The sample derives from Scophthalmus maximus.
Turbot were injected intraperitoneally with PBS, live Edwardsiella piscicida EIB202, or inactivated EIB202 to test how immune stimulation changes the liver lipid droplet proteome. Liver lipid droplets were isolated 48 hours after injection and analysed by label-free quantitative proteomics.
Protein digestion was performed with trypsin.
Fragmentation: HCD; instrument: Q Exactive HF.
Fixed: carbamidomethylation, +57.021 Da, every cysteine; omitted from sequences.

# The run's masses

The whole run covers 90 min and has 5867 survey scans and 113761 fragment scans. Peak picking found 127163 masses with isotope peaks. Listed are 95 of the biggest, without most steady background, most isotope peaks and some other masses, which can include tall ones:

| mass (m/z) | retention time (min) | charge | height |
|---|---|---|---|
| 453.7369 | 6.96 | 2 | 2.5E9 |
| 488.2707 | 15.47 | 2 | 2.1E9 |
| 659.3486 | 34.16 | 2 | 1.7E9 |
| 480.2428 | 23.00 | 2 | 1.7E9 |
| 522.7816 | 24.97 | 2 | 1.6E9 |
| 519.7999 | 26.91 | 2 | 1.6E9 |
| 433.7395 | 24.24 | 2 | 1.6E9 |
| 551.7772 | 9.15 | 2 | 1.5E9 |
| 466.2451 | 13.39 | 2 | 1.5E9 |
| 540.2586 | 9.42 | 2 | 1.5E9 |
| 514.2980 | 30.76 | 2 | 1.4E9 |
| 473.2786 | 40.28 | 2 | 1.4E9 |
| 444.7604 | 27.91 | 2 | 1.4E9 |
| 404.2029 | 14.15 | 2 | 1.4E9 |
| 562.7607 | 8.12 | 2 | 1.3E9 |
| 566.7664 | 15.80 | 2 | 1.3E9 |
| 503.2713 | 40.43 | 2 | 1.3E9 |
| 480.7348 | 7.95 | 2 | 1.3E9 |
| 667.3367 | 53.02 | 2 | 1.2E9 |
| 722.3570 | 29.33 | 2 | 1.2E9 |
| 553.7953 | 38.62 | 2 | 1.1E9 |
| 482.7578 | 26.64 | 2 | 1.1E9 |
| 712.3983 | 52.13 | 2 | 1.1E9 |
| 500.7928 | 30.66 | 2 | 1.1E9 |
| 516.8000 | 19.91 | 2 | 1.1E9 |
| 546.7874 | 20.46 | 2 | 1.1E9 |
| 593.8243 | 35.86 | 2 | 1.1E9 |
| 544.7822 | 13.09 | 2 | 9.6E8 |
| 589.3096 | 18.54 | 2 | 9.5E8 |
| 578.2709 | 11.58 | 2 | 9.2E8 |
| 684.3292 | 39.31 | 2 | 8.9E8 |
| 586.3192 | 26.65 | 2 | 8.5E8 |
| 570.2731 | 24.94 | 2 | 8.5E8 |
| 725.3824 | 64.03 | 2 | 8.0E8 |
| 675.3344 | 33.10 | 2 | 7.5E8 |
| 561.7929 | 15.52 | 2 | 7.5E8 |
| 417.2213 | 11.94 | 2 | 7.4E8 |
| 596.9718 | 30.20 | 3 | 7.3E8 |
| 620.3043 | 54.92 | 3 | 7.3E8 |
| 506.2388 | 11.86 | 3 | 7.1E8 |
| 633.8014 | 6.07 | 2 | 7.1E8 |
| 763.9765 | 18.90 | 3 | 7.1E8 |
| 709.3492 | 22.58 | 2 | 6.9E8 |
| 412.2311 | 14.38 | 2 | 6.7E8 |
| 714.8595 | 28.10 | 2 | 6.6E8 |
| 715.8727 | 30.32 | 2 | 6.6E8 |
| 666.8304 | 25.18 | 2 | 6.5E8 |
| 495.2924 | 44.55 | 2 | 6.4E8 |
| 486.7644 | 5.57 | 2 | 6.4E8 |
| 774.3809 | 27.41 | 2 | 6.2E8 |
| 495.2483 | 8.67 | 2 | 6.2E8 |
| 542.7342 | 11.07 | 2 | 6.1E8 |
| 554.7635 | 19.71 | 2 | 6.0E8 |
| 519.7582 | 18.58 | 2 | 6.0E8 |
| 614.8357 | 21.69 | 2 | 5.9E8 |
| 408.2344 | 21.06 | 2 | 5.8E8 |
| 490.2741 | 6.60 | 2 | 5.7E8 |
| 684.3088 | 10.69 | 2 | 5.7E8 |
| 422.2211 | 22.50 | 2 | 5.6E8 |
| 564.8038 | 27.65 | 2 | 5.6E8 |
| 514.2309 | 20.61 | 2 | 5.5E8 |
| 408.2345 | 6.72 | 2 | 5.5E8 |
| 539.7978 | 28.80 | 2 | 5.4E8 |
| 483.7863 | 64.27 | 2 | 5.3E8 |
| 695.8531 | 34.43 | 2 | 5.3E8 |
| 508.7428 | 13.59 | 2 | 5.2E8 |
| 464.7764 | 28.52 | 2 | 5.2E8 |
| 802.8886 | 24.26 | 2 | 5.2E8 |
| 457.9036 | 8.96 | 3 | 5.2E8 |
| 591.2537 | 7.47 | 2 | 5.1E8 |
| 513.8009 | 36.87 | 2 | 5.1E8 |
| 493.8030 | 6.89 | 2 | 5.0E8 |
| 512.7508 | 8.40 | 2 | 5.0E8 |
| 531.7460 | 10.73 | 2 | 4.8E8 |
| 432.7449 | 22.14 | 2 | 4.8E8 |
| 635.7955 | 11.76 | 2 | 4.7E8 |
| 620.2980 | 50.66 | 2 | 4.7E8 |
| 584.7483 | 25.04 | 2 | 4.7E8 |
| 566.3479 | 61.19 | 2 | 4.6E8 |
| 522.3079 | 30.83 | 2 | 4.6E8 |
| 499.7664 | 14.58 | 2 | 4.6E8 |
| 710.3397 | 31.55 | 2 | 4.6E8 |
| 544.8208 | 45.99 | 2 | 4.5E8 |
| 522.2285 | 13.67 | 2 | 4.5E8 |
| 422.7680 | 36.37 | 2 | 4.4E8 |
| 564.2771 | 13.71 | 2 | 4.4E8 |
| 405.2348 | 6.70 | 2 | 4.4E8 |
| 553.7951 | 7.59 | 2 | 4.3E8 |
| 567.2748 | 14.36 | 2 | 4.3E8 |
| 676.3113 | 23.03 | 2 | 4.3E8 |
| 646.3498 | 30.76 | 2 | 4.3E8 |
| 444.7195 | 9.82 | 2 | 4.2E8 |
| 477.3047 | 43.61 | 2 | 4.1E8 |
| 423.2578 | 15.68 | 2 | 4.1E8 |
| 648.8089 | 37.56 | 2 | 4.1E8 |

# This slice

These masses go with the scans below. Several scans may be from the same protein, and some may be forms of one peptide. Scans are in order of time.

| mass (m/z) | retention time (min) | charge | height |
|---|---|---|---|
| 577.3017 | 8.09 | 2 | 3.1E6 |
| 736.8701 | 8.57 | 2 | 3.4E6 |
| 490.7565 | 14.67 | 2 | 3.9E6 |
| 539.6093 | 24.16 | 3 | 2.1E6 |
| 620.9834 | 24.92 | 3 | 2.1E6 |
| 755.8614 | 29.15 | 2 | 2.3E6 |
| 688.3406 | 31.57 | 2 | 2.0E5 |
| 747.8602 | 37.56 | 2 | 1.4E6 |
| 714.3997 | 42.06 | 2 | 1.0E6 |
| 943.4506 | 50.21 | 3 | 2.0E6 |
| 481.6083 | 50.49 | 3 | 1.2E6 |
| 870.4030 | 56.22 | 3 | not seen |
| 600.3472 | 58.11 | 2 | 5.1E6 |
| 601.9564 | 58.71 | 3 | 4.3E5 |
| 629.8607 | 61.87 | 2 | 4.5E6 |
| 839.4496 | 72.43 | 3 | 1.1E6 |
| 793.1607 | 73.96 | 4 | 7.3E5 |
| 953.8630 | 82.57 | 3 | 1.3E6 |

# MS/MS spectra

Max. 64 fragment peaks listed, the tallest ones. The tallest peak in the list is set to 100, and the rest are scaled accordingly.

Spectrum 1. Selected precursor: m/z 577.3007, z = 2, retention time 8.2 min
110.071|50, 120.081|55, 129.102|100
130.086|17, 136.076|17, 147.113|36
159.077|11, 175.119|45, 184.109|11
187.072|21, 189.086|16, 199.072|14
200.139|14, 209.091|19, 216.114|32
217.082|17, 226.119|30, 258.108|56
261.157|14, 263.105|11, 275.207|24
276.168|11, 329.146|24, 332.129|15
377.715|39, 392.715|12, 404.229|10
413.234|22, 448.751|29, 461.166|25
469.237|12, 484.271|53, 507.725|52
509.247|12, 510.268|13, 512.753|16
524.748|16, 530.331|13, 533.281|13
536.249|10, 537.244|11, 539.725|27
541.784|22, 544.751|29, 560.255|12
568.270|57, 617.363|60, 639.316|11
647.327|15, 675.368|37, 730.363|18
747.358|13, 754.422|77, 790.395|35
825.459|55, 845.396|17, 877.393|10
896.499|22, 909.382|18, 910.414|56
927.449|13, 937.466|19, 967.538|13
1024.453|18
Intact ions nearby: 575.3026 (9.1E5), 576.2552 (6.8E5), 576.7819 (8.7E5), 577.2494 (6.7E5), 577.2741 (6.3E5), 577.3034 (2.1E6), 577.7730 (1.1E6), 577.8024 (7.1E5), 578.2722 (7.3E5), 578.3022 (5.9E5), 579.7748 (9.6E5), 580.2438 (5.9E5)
Candidate: ADAAAHSEILR [99%]
Protein: Mitochondrial proton/calcium exchanger protein (SMAX5B_009008, A0A2U9CJW6)
Explained peaks: 110.071 -> Imm-H, 159.077 -> a2, 175.119 -> y1, 187.072 -> b2, 258.108 -> b3, 329.146 -> b4, 377.715 -> y6^2, 404.229 -> y7-18^2, 413.234 -> y7^2, 448.751 -> y8^2, 484.271 -> y9^2, 509.247 -> a6, 530.331 -> y4, 537.244 -> b6, 541.784 -> y10^2, 617.363 -> y5, 754.422 -> y6, 825.459 -> y7, 896.499 -> y8, 967.538 -> y9

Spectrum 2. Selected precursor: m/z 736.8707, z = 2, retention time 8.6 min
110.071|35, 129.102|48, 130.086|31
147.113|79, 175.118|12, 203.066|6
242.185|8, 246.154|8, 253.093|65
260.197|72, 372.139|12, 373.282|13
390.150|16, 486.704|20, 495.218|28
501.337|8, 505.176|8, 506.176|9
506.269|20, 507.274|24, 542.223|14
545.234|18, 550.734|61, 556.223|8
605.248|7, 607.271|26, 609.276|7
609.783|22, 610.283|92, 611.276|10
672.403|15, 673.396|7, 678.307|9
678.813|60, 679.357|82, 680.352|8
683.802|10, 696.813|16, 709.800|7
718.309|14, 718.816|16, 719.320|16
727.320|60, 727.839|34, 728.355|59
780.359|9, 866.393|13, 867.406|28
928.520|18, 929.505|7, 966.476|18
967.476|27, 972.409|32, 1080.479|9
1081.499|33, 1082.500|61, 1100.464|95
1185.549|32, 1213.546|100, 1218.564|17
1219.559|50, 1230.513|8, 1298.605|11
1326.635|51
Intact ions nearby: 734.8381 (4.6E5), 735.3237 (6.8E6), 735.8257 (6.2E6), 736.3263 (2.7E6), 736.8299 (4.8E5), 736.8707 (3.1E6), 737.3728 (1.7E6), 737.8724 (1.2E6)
Candidate: DSGERPSNEQIIK [99%]
Protein: Mitochondrial proton/calcium exchanger protein (SMAX5B_009008, A0A2U9CJW6)
Explained peaks: 129.102 -> y1-18, 130.086 -> y1-17, 147.113 -> y1, 203.066 -> b2, 242.185 -> y2-18, 260.197 -> y2, 373.282 -> y3, 486.704 -> b9^2, 501.337 -> y4, 542.223 -> b10-17^2, 545.234 -> b5, 550.734 -> b10^2, 607.271 -> b11^2, 679.357 -> y12^2, 728.355 -> parent-17^2, 928.520 -> y8, 972.409 -> b9, 1100.464 -> b10, 1185.549 -> a11, 1213.546 -> b11, 1326.635 -> b12

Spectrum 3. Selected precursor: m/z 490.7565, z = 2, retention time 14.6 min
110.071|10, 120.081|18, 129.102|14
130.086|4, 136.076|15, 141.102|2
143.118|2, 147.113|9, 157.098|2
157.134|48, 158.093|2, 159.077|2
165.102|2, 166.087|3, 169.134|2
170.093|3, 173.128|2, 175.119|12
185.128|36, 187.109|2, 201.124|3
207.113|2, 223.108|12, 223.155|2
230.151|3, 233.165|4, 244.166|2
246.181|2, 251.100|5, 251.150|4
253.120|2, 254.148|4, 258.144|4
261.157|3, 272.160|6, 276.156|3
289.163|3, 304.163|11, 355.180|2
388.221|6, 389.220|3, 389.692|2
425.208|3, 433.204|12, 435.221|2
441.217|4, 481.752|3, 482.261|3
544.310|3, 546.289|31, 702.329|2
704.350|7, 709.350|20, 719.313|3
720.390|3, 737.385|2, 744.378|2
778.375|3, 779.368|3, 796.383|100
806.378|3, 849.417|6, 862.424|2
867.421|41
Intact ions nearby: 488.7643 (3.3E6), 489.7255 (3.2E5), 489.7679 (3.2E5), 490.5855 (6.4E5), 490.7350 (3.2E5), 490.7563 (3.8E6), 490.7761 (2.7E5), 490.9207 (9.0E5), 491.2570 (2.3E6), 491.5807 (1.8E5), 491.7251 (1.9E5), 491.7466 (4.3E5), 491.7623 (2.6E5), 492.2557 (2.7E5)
Candidate: LASYIEER [99%]
Protein: Testis expressed 264, ER-phagy receptor a (TEX264, A0A2U9BH41)
Explained peaks: 136.076 -> Imm-Y, 157.134 -> a2, 158.093 -> y1-17, 159.077 -> internal-AS, 175.119 -> y1, 185.128 -> b2, 244.166 -> a3, 254.148 -> b3-18, 272.160 -> b3, 304.163 -> y2, 355.180 -> y5^2, 389.692 -> y6-18^2, 425.208 -> y7-18^2, 433.204 -> y3, 435.221 -> b4, 481.752 -> parent-18^2, 546.289 -> y4, 709.350 -> y5, 778.375 -> y6-18, 796.383 -> y6, 849.417 -> y7-18, 867.421 -> y7

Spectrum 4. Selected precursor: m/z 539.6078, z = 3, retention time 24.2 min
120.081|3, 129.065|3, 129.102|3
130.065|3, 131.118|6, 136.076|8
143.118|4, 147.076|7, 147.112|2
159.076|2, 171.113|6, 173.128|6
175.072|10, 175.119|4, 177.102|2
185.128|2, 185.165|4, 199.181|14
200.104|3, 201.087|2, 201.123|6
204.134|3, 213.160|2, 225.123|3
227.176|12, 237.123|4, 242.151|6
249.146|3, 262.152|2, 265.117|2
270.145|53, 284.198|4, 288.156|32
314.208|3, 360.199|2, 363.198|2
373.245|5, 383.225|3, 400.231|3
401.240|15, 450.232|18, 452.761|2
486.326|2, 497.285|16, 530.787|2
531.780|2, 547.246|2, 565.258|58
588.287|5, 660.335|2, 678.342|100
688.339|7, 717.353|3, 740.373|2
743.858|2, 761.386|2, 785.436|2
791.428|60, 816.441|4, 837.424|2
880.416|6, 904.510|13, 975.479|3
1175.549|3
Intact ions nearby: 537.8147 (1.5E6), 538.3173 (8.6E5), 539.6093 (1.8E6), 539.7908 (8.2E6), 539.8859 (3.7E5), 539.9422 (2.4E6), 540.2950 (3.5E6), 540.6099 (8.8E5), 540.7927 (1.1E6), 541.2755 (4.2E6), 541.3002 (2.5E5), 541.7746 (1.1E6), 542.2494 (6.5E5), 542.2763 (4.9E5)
Candidate: LQSIAEALDDNKDGK [90%]
Protein: Mitochondrial proton/calcium exchanger protein (SMAX5B_009008, A0A2U9CJW6)
Explained peaks: 129.102 -> y1-18, 147.112 -> y1, 204.134 -> y2, 225.123 -> b2-17, 242.151 -> b2, 588.287 -> y11^2, 688.339 -> y13^2, 743.858 -> y14-17^2, 975.479 -> y9, 1175.549 -> y11

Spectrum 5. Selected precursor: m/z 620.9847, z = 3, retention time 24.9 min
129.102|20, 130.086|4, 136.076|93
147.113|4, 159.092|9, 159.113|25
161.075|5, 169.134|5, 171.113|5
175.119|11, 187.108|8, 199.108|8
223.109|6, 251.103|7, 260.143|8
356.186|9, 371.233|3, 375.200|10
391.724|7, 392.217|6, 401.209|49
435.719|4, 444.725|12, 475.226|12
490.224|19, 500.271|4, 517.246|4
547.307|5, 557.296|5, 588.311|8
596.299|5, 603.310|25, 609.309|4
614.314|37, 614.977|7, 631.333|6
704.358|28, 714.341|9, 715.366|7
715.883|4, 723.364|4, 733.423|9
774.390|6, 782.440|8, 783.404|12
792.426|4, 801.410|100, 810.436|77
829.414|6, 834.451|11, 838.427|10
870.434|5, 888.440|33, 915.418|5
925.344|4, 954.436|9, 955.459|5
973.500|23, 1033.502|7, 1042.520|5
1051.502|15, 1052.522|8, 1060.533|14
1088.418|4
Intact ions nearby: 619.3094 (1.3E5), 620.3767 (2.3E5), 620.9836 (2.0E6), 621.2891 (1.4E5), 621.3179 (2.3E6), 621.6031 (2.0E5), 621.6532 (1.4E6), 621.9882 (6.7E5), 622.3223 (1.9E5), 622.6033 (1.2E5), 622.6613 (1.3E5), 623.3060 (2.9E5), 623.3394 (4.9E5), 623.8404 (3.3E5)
Candidate: KLEEGGPVYSPTLDAER [99%]
Protein: Mitochondrial proton/calcium exchanger protein (SMAX5B_009008, A0A2U9CJW6)
Explained peaks: 136.076 -> Imm-Y, 171.113 -> internal-PT-28, 175.119 -> y1, 199.108 -> internal-PT, 223.109 -> internal-YS-28, 251.103 -> internal-YS, 356.186 -> b7^2, 371.233 -> b3, 375.200 -> y3, 401.209 -> y7^2, 435.719 -> y8-18^2, 444.725 -> y8^2, 490.224 -> y4, 500.271 -> b4, 517.246 -> y9-18^2, 557.296 -> b5, 596.299 -> b6-18, 603.310 -> y5, 614.314 -> b6, 614.977 -> parent-18^3, 704.358 -> y6, 782.440 -> a8, 783.404 -> y7-18, 792.426 -> b8-18, 801.410 -> y7, 810.436 -> b8, 870.434 -> y8-18, 888.440 -> y8, 973.500 -> b9, 1033.502 -> y9-18, 1042.520 -> b10-18, 1051.502 -> y9, 1060.533 -> b10

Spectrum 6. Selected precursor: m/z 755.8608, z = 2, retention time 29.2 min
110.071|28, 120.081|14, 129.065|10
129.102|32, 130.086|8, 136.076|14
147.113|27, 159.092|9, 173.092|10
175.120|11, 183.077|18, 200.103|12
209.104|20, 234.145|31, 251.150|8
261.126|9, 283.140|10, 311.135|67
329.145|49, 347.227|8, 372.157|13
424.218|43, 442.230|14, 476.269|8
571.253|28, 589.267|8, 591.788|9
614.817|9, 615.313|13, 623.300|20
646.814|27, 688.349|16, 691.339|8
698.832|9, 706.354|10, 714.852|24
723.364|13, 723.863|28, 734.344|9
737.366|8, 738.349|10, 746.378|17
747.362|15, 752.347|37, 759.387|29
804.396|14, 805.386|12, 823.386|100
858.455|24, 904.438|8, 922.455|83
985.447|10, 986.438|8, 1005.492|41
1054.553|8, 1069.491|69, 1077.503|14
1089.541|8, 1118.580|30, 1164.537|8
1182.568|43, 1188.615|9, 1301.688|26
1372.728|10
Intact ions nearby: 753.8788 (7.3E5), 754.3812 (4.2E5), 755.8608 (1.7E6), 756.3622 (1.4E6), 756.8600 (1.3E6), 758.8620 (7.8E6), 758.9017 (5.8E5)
Candidate: EAQLM(ox)VAEM(ox)ELSK [99%]
Protein: Mitochondrial proton/calcium exchanger protein (SMAX5B_009008, A0A2U9CJW6)
Explained peaks: 129.102 -> y1-18, 130.086 -> y1-17, 147.113 -> y1, 173.092 -> a2, 183.077 -> b2-18, 200.103 -> internal-AQ, 234.145 -> y2, 261.126 -> internal-LM(ox), 311.135 -> b3-18, 329.145 -> b3, 347.227 -> y3, 424.218 -> b4-18, 442.230 -> b4, 476.269 -> y4, 571.253 -> b5-18, 589.267 -> b5, 591.788 -> y10^2, 623.300 -> y5, 646.814 -> y11-18^2, 688.349 -> y6-64, 691.339 -> y12^2, 723.863 -> parent-64^2, 734.344 -> y6-18, 752.347 -> y6, 759.387 -> y7-64, 805.386 -> y7-18, 823.386 -> y7, 858.455 -> y8-64, 904.438 -> y8-18, 922.455 -> y8, 1005.492 -> y9-64, 1069.491 -> y9, 1118.580 -> y10-64, 1182.568 -> y10

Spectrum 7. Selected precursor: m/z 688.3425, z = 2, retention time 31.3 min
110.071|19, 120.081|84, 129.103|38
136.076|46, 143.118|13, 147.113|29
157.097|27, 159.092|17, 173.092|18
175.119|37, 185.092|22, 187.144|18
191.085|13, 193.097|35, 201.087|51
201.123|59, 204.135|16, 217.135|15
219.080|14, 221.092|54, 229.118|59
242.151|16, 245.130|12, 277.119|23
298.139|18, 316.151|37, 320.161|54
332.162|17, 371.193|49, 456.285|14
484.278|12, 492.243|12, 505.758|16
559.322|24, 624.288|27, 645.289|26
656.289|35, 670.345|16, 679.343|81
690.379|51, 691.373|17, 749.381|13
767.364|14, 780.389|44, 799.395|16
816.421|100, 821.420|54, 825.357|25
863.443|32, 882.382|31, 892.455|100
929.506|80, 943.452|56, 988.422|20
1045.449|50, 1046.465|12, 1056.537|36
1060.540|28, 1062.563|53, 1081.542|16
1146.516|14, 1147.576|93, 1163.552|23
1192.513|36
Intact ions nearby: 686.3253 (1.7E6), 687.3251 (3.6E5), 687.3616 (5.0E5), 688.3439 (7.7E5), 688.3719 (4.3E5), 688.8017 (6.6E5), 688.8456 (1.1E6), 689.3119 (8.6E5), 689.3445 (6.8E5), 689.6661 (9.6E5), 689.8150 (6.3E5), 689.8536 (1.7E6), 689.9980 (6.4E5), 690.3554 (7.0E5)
Candidate: VESMLQEEAAIR [85%]; or another sequence or form [15%]
Protein: Mitochondrial proton/calcium exchanger protein (SMAX5B_009008, A0A2U9CJW6)
Explained peaks: 175.119 -> y1, 201.123 -> a2, 229.118 -> b2, 298.139 -> b3-18, 316.151 -> b3, 332.162 -> internal-SML, 371.193 -> internal-LQE, 559.322 -> y5, 670.345 -> y6-18, 679.343 -> parent-18^2, 799.395 -> y7-17, 816.421 -> y7, 929.506 -> y8, 1060.540 -> y9, 1147.576 -> y10
Probably co-isolated: GYVLYTPSQYGK, charge 2, m/z 688.35; its peaks: 147.113 -> y1, 204.135 -> y2, 221.092 -> b2, 320.161 -> b3, 780.389 -> y7, 943.452 -> y8, 1056.537 -> y9

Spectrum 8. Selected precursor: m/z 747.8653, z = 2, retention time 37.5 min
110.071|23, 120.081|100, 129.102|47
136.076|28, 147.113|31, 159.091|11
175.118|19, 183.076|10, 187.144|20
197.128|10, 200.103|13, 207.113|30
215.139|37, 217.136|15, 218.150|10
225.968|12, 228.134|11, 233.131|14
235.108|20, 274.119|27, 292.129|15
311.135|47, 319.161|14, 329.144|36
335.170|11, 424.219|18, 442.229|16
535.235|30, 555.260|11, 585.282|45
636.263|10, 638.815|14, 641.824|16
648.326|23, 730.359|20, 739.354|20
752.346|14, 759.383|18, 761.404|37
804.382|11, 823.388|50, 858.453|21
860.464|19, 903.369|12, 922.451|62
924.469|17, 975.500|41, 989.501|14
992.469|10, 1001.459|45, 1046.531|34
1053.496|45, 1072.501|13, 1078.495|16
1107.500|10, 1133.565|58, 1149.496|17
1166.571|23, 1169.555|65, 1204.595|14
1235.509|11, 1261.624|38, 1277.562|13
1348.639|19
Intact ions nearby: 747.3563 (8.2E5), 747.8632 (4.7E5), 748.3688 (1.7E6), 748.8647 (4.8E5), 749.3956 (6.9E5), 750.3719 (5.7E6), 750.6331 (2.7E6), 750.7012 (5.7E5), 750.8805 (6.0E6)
Against scan 6, this peptide measures about 15.99 Da lighter. Recurring here: scan 6's b3, b4, y1, y6, y7 and y8. Moved by the same mass: scan 6's y9 to 1053.496, y10 to 1166.571.
Candidate: EAQLMVAEM(ox)ELSK [99%]
Protein: Mitochondrial proton/calcium exchanger protein (SMAX5B_009008, A0A2U9CJW6)
Explained peaks: 129.102 -> y1-18, 147.113 -> y1, 183.076 -> b2-18, 311.135 -> b3-18, 329.144 -> b3, 424.219 -> b4-18, 442.229 -> b4, 555.260 -> b5-18, 638.815 -> y11-18^2, 739.354 -> parent-17^2, 752.346 -> y6, 759.383 -> y7-64, 823.388 -> y7, 858.453 -> y8-64, 922.451 -> y8, 989.501 -> y9-64, 1053.496 -> y9, 1166.571 -> y10, 1348.639 -> y12-17

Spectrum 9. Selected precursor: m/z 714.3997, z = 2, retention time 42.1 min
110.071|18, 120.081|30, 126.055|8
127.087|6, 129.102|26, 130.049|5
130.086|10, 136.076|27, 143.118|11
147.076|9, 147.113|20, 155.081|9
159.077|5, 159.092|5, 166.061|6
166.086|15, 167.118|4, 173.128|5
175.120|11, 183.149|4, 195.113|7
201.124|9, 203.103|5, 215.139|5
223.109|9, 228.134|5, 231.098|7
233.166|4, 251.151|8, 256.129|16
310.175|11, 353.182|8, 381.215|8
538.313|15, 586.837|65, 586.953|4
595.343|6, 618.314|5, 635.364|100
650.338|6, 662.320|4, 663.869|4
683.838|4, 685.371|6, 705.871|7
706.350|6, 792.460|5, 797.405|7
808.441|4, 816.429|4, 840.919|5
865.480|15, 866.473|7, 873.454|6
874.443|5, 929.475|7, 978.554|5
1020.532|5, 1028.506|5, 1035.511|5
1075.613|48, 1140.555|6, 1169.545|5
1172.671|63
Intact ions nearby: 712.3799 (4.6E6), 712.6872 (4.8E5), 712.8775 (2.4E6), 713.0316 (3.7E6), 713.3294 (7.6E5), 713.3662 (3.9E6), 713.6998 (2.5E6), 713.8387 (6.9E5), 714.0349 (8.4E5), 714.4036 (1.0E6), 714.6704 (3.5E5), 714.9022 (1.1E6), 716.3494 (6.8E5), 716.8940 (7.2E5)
Candidate: TGPPPIGNVTIAYK [99%]
Protein: Testis expressed 264, ER-phagy receptor a (TEX264, A0A2U9BH41)
Explained peaks: 127.087 -> internal-GP-28, 129.102 -> y1-18, 130.086 -> y1-17, 136.076 -> Imm-Y, 147.113 -> y1, 155.081 -> internal-GP, 159.077 -> b2, 167.118 -> internal-PP-28, 173.128 -> internal-VT-28, 195.113 -> internal-PP, 201.124 -> internal-VT, 215.139 -> internal-TI, 228.134 -> a3, 256.129 -> b3, 310.175 -> y2, 353.182 -> b4, 381.215 -> y3, 538.313 -> y10^2, 586.837 -> y11^2, 595.343 -> y5, 635.364 -> y12^2, 663.869 -> y13^2, 808.441 -> y7, 816.429 -> b9-17, 865.480 -> y8, 978.554 -> y9, 1075.613 -> y10, 1172.671 -> y11

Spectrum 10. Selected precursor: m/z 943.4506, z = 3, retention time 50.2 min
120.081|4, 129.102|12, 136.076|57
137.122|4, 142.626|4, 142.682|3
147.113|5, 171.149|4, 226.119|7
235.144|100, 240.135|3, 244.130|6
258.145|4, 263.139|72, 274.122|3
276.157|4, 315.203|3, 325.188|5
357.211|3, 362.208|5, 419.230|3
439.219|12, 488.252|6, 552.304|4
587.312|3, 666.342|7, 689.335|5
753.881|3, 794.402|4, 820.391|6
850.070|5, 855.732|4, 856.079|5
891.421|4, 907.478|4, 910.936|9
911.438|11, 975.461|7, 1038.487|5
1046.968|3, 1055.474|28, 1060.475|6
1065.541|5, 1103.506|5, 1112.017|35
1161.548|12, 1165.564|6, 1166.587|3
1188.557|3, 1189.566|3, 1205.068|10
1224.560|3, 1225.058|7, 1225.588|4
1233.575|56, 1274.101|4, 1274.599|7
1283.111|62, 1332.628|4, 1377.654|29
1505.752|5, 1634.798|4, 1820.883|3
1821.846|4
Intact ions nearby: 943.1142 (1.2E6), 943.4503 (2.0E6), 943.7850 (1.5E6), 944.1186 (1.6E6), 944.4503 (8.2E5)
Candidate: YVVGSVLCEGEEKPDEELQNLYEK at M+1 [99%]
Protein: Testis expressed 264, ER-phagy receptor a (TEX264, A0A2U9BH41)
Explained peaks: 129.102 -> y1-18, 136.076 -> Imm-Y, 147.113 -> y1, 226.119 -> internal-VGS-18, 235.144 -> a2, 244.130 -> internal-VGS, 258.145 -> y2-18, 263.139 -> b2, 274.122 -> internal-LC, 276.157 -> y2, 357.211 -> internal-GSVL, 362.208 -> b3, 419.230 -> b4, 439.219 -> y3, 488.252 -> b5-18, 552.304 -> y4, 587.312 -> b6-18, 666.342 -> y5, 689.335 -> y11^2, 794.402 -> y6, 907.478 -> y7, 910.936 -> y15^2, 911.438 -> y15^2 M+1, 975.461 -> y16^2, 1046.968 -> y17-17^2, 1055.474 -> y17^2, 1103.506 -> y18-17^2, 1112.017 -> y18^2, 1161.548 -> y19^2, 1165.564 -> y9, 1205.068 -> y20^2, 1224.560 -> y21-18^2, 1225.058 -> y21-17^2, 1233.575 -> y21^2, 1274.101 -> y22-18^2, 1274.599 -> y22-17^2, 1283.111 -> y22^2, 1332.628 -> y23^2, 1377.654 -> y11, 1505.752 -> y12, 1634.798 -> y13, 1820.883 -> y15

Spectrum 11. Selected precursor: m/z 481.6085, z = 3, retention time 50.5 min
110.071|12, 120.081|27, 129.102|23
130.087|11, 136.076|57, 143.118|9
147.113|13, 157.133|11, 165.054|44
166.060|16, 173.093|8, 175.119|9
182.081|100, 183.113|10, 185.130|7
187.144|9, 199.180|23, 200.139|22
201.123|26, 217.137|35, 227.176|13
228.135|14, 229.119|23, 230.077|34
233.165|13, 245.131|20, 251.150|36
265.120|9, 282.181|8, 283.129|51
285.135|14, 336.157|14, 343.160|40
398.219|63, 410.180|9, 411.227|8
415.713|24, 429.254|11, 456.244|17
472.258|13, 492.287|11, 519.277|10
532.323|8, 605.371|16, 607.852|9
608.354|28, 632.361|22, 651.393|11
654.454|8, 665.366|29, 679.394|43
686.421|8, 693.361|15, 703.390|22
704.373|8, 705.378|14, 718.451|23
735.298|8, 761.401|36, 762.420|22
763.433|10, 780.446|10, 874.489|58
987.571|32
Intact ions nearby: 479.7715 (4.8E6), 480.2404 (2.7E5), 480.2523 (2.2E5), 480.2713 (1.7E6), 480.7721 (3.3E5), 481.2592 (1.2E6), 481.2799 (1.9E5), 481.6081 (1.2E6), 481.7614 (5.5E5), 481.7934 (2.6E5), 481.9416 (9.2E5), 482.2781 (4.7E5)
Candidate: IDNLILELEKDK [99%]
Protein: Mitochondrial proton/calcium exchanger protein (SMAX5B_009008, A0A2U9CJW6)
Explained peaks: 129.102 -> y1-18, 130.087 -> y1-17, 147.113 -> y1, 201.123 -> a2, 229.119 -> b2, 343.160 -> b3, 456.244 -> b4, 519.277 -> y4, 607.852 -> y10^2, 632.361 -> y5, 665.366 -> y11^2, 761.401 -> y6, 874.489 -> y7, 987.571 -> y8

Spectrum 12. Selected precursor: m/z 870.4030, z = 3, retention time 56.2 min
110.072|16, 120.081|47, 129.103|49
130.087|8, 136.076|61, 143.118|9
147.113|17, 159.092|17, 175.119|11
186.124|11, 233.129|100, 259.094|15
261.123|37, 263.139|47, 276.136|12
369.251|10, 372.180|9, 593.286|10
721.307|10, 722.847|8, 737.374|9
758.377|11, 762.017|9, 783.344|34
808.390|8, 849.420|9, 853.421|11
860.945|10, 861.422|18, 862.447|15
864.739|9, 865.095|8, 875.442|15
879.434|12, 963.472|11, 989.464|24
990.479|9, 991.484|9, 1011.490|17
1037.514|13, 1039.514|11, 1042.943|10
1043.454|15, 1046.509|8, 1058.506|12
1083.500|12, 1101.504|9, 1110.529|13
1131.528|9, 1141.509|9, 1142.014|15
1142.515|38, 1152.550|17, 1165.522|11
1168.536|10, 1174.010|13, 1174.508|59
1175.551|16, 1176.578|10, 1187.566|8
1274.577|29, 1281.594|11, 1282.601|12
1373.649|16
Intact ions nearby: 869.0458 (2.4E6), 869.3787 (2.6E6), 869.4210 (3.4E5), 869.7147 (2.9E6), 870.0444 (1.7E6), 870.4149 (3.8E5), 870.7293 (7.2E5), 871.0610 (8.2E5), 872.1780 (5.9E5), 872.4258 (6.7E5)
Candidate: EELEELKDDVQEYNEDLEEIK [90%]
Protein: Mitochondrial proton/calcium exchanger protein (SMAX5B_009008, A0A2U9CJW6)
Explained peaks: 129.103 -> y1-18, 130.087 -> y1-17, 136.076 -> Imm-Y, 147.113 -> y1, 259.094 -> b2, 372.180 -> b3, 864.739 -> parent-17^3, 875.442 -> y7, 990.479 -> y16^2, 1083.500 -> b9-18, 1101.504 -> b9, 1110.529 -> y18-18^2, 1152.550 -> y9, 1281.594 -> y10, 1282.601 -> y10 M+1

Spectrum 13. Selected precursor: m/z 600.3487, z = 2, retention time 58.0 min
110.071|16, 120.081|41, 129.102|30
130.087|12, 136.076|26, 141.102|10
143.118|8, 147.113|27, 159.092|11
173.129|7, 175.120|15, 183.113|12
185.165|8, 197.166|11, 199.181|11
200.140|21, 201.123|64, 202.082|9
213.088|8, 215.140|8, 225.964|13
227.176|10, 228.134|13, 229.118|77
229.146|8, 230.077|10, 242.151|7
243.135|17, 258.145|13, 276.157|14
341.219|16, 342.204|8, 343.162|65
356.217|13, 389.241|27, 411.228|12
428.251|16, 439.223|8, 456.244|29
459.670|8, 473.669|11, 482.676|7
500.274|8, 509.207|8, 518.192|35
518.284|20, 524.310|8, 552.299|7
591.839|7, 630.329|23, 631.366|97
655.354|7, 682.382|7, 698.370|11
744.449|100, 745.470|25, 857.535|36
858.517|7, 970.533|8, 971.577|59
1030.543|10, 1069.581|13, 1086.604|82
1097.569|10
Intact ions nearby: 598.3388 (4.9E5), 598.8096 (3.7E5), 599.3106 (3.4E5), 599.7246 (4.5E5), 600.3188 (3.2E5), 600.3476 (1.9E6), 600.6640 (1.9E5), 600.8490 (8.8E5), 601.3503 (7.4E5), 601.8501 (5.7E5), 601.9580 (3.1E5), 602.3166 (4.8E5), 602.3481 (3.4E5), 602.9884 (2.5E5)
Relative to scan 11, this peptide measures about 243.12 Da lighter. Recurring here: that scan's b2, b3, b4 and y1. Moved by the same mass: that scan's y4 to 276.157 (y2 here), y5 to 389.241 (y3 here), y6 to 518.284 (y4 here), y7 to 631.366 (y5 here), y8 to 744.449 (y6 here).
Candidate: IDNLILELEK [99%]
Protein: Mitochondrial proton/calcium exchanger protein (SMAX5B_009008, A0A2U9CJW6)
Explained peaks: 129.102 -> y1-18, 130.087 -> y1-17, 147.113 -> y1, 199.181 -> internal-LI-28, 200.140 -> internal-NL-28, 201.123 -> a2, 202.082 -> internal-DN-28, 215.140 -> internal-LE-28, 227.176 -> internal-LI, 228.134 -> internal-NL, 229.118 -> b2, 230.077 -> internal-DN, 243.135 -> internal-LE, 258.145 -> y2-18, 276.157 -> y2, 341.219 -> internal-NLI, 343.162 -> b3, 356.217 -> internal-ILE, 389.241 -> y3, 428.251 -> a4, 439.223 -> b4-17, 456.244 -> b4, 500.274 -> y4-18, 518.284 -> y4, 552.299 -> b5-17, 591.839 -> parent-17^2, 631.366 -> y5, 744.449 -> y6, 857.535 -> y7, 971.577 -> y8, 1069.581 -> y9-17, 1086.604 -> y9

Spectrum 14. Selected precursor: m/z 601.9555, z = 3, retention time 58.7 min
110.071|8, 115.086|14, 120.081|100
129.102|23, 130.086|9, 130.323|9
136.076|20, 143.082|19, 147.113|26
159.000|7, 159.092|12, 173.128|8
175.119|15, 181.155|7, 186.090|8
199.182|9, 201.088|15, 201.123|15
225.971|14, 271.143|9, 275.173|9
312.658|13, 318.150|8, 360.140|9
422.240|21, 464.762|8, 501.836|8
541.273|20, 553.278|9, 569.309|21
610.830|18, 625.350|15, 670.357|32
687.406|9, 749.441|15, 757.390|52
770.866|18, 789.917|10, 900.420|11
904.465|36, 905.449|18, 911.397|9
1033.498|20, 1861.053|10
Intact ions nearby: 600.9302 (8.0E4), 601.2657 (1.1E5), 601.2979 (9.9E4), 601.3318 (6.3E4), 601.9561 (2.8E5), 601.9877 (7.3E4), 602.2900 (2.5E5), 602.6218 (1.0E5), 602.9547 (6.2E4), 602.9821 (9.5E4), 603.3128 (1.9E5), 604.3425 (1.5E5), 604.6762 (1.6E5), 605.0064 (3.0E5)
Candidate: AAQGNVTEEFSTFFQK [99%]
Protein: Mitochondrial proton/calcium exchanger protein (SMAX5B_009008, A0A2U9CJW6)
Explained peaks: 115.086 -> a2, 120.081 -> Imm-F, 129.102 -> y1-18, 130.086 -> y1-17, 143.082 -> b2, 147.113 -> y1, 173.128 -> internal-VT-28, 186.090 -> internal-QG, 201.123 -> internal-VT, 271.143 -> b3, 275.173 -> y2, 360.140 -> internal-TEE, 422.240 -> y3, 541.273 -> b6, 569.309 -> y4, 670.357 -> y5, 757.390 -> y6, 900.420 -> b9, 904.465 -> y7, 1033.498 -> y8

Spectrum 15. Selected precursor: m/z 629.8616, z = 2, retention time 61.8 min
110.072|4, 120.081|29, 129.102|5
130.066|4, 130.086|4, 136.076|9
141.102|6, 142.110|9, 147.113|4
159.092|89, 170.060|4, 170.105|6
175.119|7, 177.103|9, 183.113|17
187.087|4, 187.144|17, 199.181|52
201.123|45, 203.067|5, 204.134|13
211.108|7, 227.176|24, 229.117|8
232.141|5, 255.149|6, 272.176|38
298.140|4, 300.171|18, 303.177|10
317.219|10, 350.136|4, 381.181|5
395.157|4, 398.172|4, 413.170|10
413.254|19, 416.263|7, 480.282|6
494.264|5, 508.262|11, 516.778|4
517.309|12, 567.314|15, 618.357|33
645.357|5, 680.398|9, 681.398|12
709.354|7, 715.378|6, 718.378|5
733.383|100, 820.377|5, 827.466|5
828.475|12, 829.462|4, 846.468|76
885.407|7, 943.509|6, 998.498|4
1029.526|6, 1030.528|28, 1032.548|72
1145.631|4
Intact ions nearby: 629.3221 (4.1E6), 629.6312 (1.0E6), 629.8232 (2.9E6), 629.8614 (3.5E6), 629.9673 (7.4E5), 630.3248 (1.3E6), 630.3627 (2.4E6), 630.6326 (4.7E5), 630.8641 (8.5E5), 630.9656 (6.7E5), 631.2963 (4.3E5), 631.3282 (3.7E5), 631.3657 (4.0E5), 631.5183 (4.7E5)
Candidate: LLWIDTTIAGR [99%]
Protein: Mitochondrial proton/calcium exchanger protein (SMAX5B_009008, A0A2U9CJW6)
Explained peaks: 159.092 -> Imm-W, 175.119 -> y1, 199.181 -> a2, 201.123 -> internal-ID-28, 227.176 -> b2, 229.117 -> internal-ID, 232.141 -> y2, 272.176 -> internal-LW-28, 300.171 -> internal-LW, 303.177 -> y3, 413.254 -> b3, 416.263 -> y4, 508.262 -> y9-17^2, 516.778 -> y9^2, 517.309 -> y5, 618.357 -> y6, 715.378 -> y7-18, 733.383 -> y7, 846.468 -> y8, 1032.548 -> y9, 1145.631 -> y10

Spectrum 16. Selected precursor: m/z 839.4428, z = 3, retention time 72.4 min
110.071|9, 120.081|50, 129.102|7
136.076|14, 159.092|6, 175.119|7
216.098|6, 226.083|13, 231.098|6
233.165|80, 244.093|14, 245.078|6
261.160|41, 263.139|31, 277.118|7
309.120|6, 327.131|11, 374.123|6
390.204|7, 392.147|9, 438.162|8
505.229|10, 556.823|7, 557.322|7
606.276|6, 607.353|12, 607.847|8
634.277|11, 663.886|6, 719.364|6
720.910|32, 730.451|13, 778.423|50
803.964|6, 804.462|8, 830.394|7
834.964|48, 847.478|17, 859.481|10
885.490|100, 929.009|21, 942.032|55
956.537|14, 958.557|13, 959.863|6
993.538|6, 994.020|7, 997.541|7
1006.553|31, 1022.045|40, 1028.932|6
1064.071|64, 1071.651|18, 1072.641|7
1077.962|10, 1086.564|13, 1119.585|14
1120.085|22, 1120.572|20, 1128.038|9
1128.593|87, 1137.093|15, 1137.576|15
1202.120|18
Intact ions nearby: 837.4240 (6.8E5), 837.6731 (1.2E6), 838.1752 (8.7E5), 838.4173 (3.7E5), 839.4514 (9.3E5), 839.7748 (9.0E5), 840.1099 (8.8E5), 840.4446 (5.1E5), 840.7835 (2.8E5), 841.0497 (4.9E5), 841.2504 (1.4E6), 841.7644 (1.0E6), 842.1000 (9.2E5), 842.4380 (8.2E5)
Candidate: LFEDELTLDNLTRPQLVALCR [99%]
Protein: Mitochondrial proton/calcium exchanger protein (SMAX5B_009008, A0A2U9CJW6)
Explained peaks: 120.081 -> Imm-F, 175.119 -> y1, 233.165 -> a2, 245.078 -> internal-ED, 261.160 -> b2, 277.118 -> internal-FE, 390.204 -> b3, 392.147 -> internal-FED, 505.229 -> b4, 556.823 -> y9^2, 557.322 -> y9^2 M+1, 606.276 -> a5, 607.353 -> y10^2, 634.277 -> b5, 663.886 -> y11^2, 720.910 -> y12^2, 778.423 -> y13^2, 830.394 -> b7-18, 834.964 -> y14^2, 859.481 -> y7, 885.490 -> y15^2, 942.032 -> y16^2, 956.537 -> y8, 997.541 -> y17-18^2, 1006.553 -> y17^2, 1064.071 -> y18^2, 1119.585 -> y19-18^2, 1120.085 -> y19-17^2, 1128.593 -> y19^2, 1202.120 -> y20^2

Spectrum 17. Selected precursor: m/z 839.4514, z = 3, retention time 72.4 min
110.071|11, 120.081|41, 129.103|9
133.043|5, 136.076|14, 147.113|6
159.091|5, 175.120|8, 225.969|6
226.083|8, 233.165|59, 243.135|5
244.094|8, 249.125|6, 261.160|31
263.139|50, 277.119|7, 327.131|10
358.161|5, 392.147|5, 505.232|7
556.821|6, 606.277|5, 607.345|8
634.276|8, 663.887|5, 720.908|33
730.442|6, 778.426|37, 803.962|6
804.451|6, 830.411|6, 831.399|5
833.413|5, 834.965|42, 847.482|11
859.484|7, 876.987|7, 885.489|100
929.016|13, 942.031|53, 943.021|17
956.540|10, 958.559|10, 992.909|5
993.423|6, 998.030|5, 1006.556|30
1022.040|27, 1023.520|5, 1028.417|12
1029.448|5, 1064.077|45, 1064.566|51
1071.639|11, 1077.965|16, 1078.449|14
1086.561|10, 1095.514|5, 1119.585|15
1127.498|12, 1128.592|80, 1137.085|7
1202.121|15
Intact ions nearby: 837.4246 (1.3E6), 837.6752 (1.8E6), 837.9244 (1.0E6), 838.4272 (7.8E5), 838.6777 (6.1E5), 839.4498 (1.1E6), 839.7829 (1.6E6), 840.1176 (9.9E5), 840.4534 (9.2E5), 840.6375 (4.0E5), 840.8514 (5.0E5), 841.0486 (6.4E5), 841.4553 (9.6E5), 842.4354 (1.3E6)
Same precursor as scan 16 and at about the same time. The peaks in common include that scan's y13^2, y14^2, y15^2, y16^2, y17^2, y18^2, y19^2 and y20^2.
Candidate: LFEDELTLDNLTRPQLVALCR [90%]
Protein: Mitochondrial proton/calcium exchanger protein (SMAX5B_009008, A0A2U9CJW6)
Explained peaks: 120.081 -> Imm-F, 133.043 -> Imm-C(cam), 175.120 -> y1, 233.165 -> a2, 243.135 -> internal-EL, 249.125 -> internal-FE-28, 261.160 -> b2, 277.119 -> internal-FE, 358.161 -> internal-DEL, 392.147 -> internal-FED, 505.232 -> b4, 556.821 -> y9^2, 606.277 -> a5, 607.345 -> y10^2, 634.276 -> b5, 663.887 -> y11^2, 720.908 -> y12^2, 778.426 -> y13^2, 834.965 -> y14^2, 859.484 -> y7, 876.987 -> y15-17^2, 885.489 -> y15^2, 942.031 -> y16^2, 956.540 -> y8, 998.030 -> y17-17^2, 1006.556 -> y17^2, 1064.077 -> y18^2, 1119.585 -> y19-18^2, 1128.592 -> y19^2, 1202.121 -> y20^2

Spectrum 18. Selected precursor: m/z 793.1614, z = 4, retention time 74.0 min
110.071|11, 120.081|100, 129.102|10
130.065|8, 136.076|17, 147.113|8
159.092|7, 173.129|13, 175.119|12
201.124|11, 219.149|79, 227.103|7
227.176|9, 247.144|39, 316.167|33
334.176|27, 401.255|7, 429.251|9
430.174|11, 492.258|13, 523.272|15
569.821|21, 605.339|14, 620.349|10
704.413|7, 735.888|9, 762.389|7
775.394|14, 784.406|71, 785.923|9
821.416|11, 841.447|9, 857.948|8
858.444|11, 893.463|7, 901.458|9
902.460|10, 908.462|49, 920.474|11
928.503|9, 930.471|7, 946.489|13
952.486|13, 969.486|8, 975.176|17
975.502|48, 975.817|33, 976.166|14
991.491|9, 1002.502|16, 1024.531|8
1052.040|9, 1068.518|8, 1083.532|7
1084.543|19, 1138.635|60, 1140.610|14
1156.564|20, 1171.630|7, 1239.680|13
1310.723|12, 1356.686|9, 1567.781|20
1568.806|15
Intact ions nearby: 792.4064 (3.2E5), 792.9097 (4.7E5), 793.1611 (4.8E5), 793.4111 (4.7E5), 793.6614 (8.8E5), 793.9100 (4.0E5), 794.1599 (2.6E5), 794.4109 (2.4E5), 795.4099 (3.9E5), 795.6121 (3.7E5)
Candidate: VFSLPEVSHAVTTSFPCATPLSHVLGPYR [99%]
Protein: Testis expressed 264, ER-phagy receptor a (TEX264, A0A2U9BH41)
Explained peaks: 110.071 -> Imm-H, 120.081 -> Imm-F, 136.076 -> Imm-Y, 173.129 -> internal-SL-28, 175.119 -> y1, 201.124 -> internal-SL, 219.149 -> a2, 227.103 -> internal-PE, 247.144 -> b2, 316.167 -> b3-18, 334.176 -> b3, 429.251 -> b4-18, 430.174 -> internal-PCAT, 492.258 -> y4, 523.272 -> y14^3, 569.821 -> y10^2, 605.339 -> y5, 620.349 -> y11^2, 704.413 -> y6, 735.888 -> y13^2, 775.394 -> y14-18^2, 784.406 -> y14^2, 841.447 -> b8-18, 857.948 -> y15^2, 858.444 -> y15^2 M+1, 893.463 -> b25^3, 901.458 -> y16^2, 908.462 -> y25^3, 928.503 -> y8, 930.471 -> b17^2, 975.176 -> y27^3, 975.502 -> y27^3 M+1, 1002.502 -> y18^2, 1052.040 -> y19^2, 1138.635 -> y10, 1239.680 -> y11, 1310.723 -> y12, 1567.781 -> y14

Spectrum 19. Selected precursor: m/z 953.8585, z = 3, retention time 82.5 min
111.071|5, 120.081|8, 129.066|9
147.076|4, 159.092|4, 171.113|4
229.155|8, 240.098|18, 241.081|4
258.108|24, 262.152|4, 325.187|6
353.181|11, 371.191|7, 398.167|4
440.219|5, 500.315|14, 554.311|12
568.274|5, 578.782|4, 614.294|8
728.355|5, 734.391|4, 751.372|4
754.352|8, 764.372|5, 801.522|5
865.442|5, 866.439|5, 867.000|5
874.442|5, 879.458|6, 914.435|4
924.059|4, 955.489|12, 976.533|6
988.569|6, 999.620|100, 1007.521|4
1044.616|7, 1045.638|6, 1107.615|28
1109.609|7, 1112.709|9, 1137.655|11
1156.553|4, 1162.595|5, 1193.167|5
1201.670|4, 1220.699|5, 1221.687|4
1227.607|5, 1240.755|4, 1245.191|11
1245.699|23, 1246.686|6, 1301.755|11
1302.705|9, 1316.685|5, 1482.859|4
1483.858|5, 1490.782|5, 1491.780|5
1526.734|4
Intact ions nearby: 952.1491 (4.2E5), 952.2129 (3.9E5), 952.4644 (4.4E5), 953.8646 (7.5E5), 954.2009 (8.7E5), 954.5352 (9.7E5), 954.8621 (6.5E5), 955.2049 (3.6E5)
Candidate: EQLSQWLELHLNQQIPTSLLLLSR [99%]
Protein: Mitochondrial proton/calcium exchanger protein (SMAX5B_009008, A0A2U9CJW6)
Explained peaks: 159.092 -> Imm-W, 240.098 -> b2-18, 241.081 -> b2-17, 258.108 -> b2, 262.152 -> y2, 353.181 -> b3-18, 371.191 -> b3, 440.219 -> b4-18, 500.315 -> y9^2, 568.274 -> b5-18, 754.352 -> b6-18, 801.522 -> y7, 865.442 -> b14-18^2, 867.000 -> y15^2, 874.442 -> b14^2, 999.620 -> y9, 1044.616 -> y18^2, 1112.709 -> y10, 1137.655 -> y19^2, 1193.167 -> y20-17^2, 1201.670 -> y20^2, 1240.755 -> y11, 1245.191 -> y21^2, 1245.699 -> y21^2 M+1, 1301.755 -> y22^2, 1482.859 -> y13, 1483.858 -> y13 M+1, 1491.780 -> b12

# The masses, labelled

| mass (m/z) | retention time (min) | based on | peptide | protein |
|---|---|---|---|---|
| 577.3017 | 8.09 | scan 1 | ADAAAHSEILR | Mitochondrial proton/calcium exchanger protein (A0A2U9CJW6) |
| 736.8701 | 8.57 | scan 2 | DSGERPSNEQIIK | Mitochondrial proton/calcium exchanger protein (A0A2U9CJW6) |
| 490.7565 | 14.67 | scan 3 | LASYIEER | TEX264 |
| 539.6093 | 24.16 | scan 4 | LQSIAEALDDNKDGK | Mitochondrial proton/calcium exchanger protein (A0A2U9CJW6) |
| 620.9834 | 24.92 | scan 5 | KLEEGGPVYSPTLDAER | Mitochondrial proton/calcium exchanger protein (A0A2U9CJW6) |
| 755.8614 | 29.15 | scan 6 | EAQLM(ox)VAEM(ox)ELSK | Mitochondrial proton/calcium exchanger protein (A0A2U9CJW6) |
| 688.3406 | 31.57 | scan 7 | VESMLQEEAAIR | Mitochondrial proton/calcium exchanger protein (A0A2U9CJW6) |
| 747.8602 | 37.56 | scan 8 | EAQLMVAEM(ox)ELSK | Mitochondrial proton/calcium exchanger protein (A0A2U9CJW6) |
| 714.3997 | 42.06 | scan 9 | TGPPPIGNVTIAYK | TEX264 |
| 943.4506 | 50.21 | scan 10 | YVVGSVLCEGEEKPDEELQNLYEK at M+1 | TEX264 |
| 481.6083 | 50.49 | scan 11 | IDNLILELEKDK | Mitochondrial proton/calcium exchanger protein (A0A2U9CJW6) |
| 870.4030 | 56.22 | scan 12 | EELEELKDDVQEYNEDLEEIK | Mitochondrial proton/calcium exchanger protein (A0A2U9CJW6) |
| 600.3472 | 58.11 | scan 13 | IDNLILELEK | Mitochondrial proton/calcium exchanger protein (A0A2U9CJW6) |
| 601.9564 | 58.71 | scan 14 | AAQGNVTEEFSTFFQK | Mitochondrial proton/calcium exchanger protein (A0A2U9CJW6) |
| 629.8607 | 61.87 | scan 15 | LLWIDTTIAGR | Mitochondrial proton/calcium exchanger protein (A0A2U9CJW6) |
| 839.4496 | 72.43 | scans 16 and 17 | LFEDELTLDNLTRPQLVALCR | Mitochondrial proton/calcium exchanger protein (A0A2U9CJW6) |
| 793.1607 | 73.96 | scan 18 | VFSLPEVSHAVTTSFPCATPLSHVLGPYR | TEX264 |
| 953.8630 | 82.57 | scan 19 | EQLSQWLELHLNQQIPTSLLLLSR | Mitochondrial proton/calcium exchanger protein (A0A2U9CJW6) |

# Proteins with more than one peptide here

- Scans 1, 2, 4, 5, 6, 7, 8, 11, 12, 13, 14, 15, 16, 17 and 19: 13 peptides of Mitochondrial proton/calcium exchanger protein (SMAX5B_009008, A0A2U9CJW6). These scans cover residues 140-156, 178-188, 285-300, 303-315, 319-339, 404-427, 455-467, 474-485, 520-530, 571-591, 623-634 and 680-694 of its 752 residues.
- Scans 3, 9, 10 and 18: 4 peptides of Testis expressed 264, ER-phagy receptor a (TEX264, A0A2U9BH41). These scans cover residues 38-51, 94-117, 122-150 and 155-162 of its 338 residues.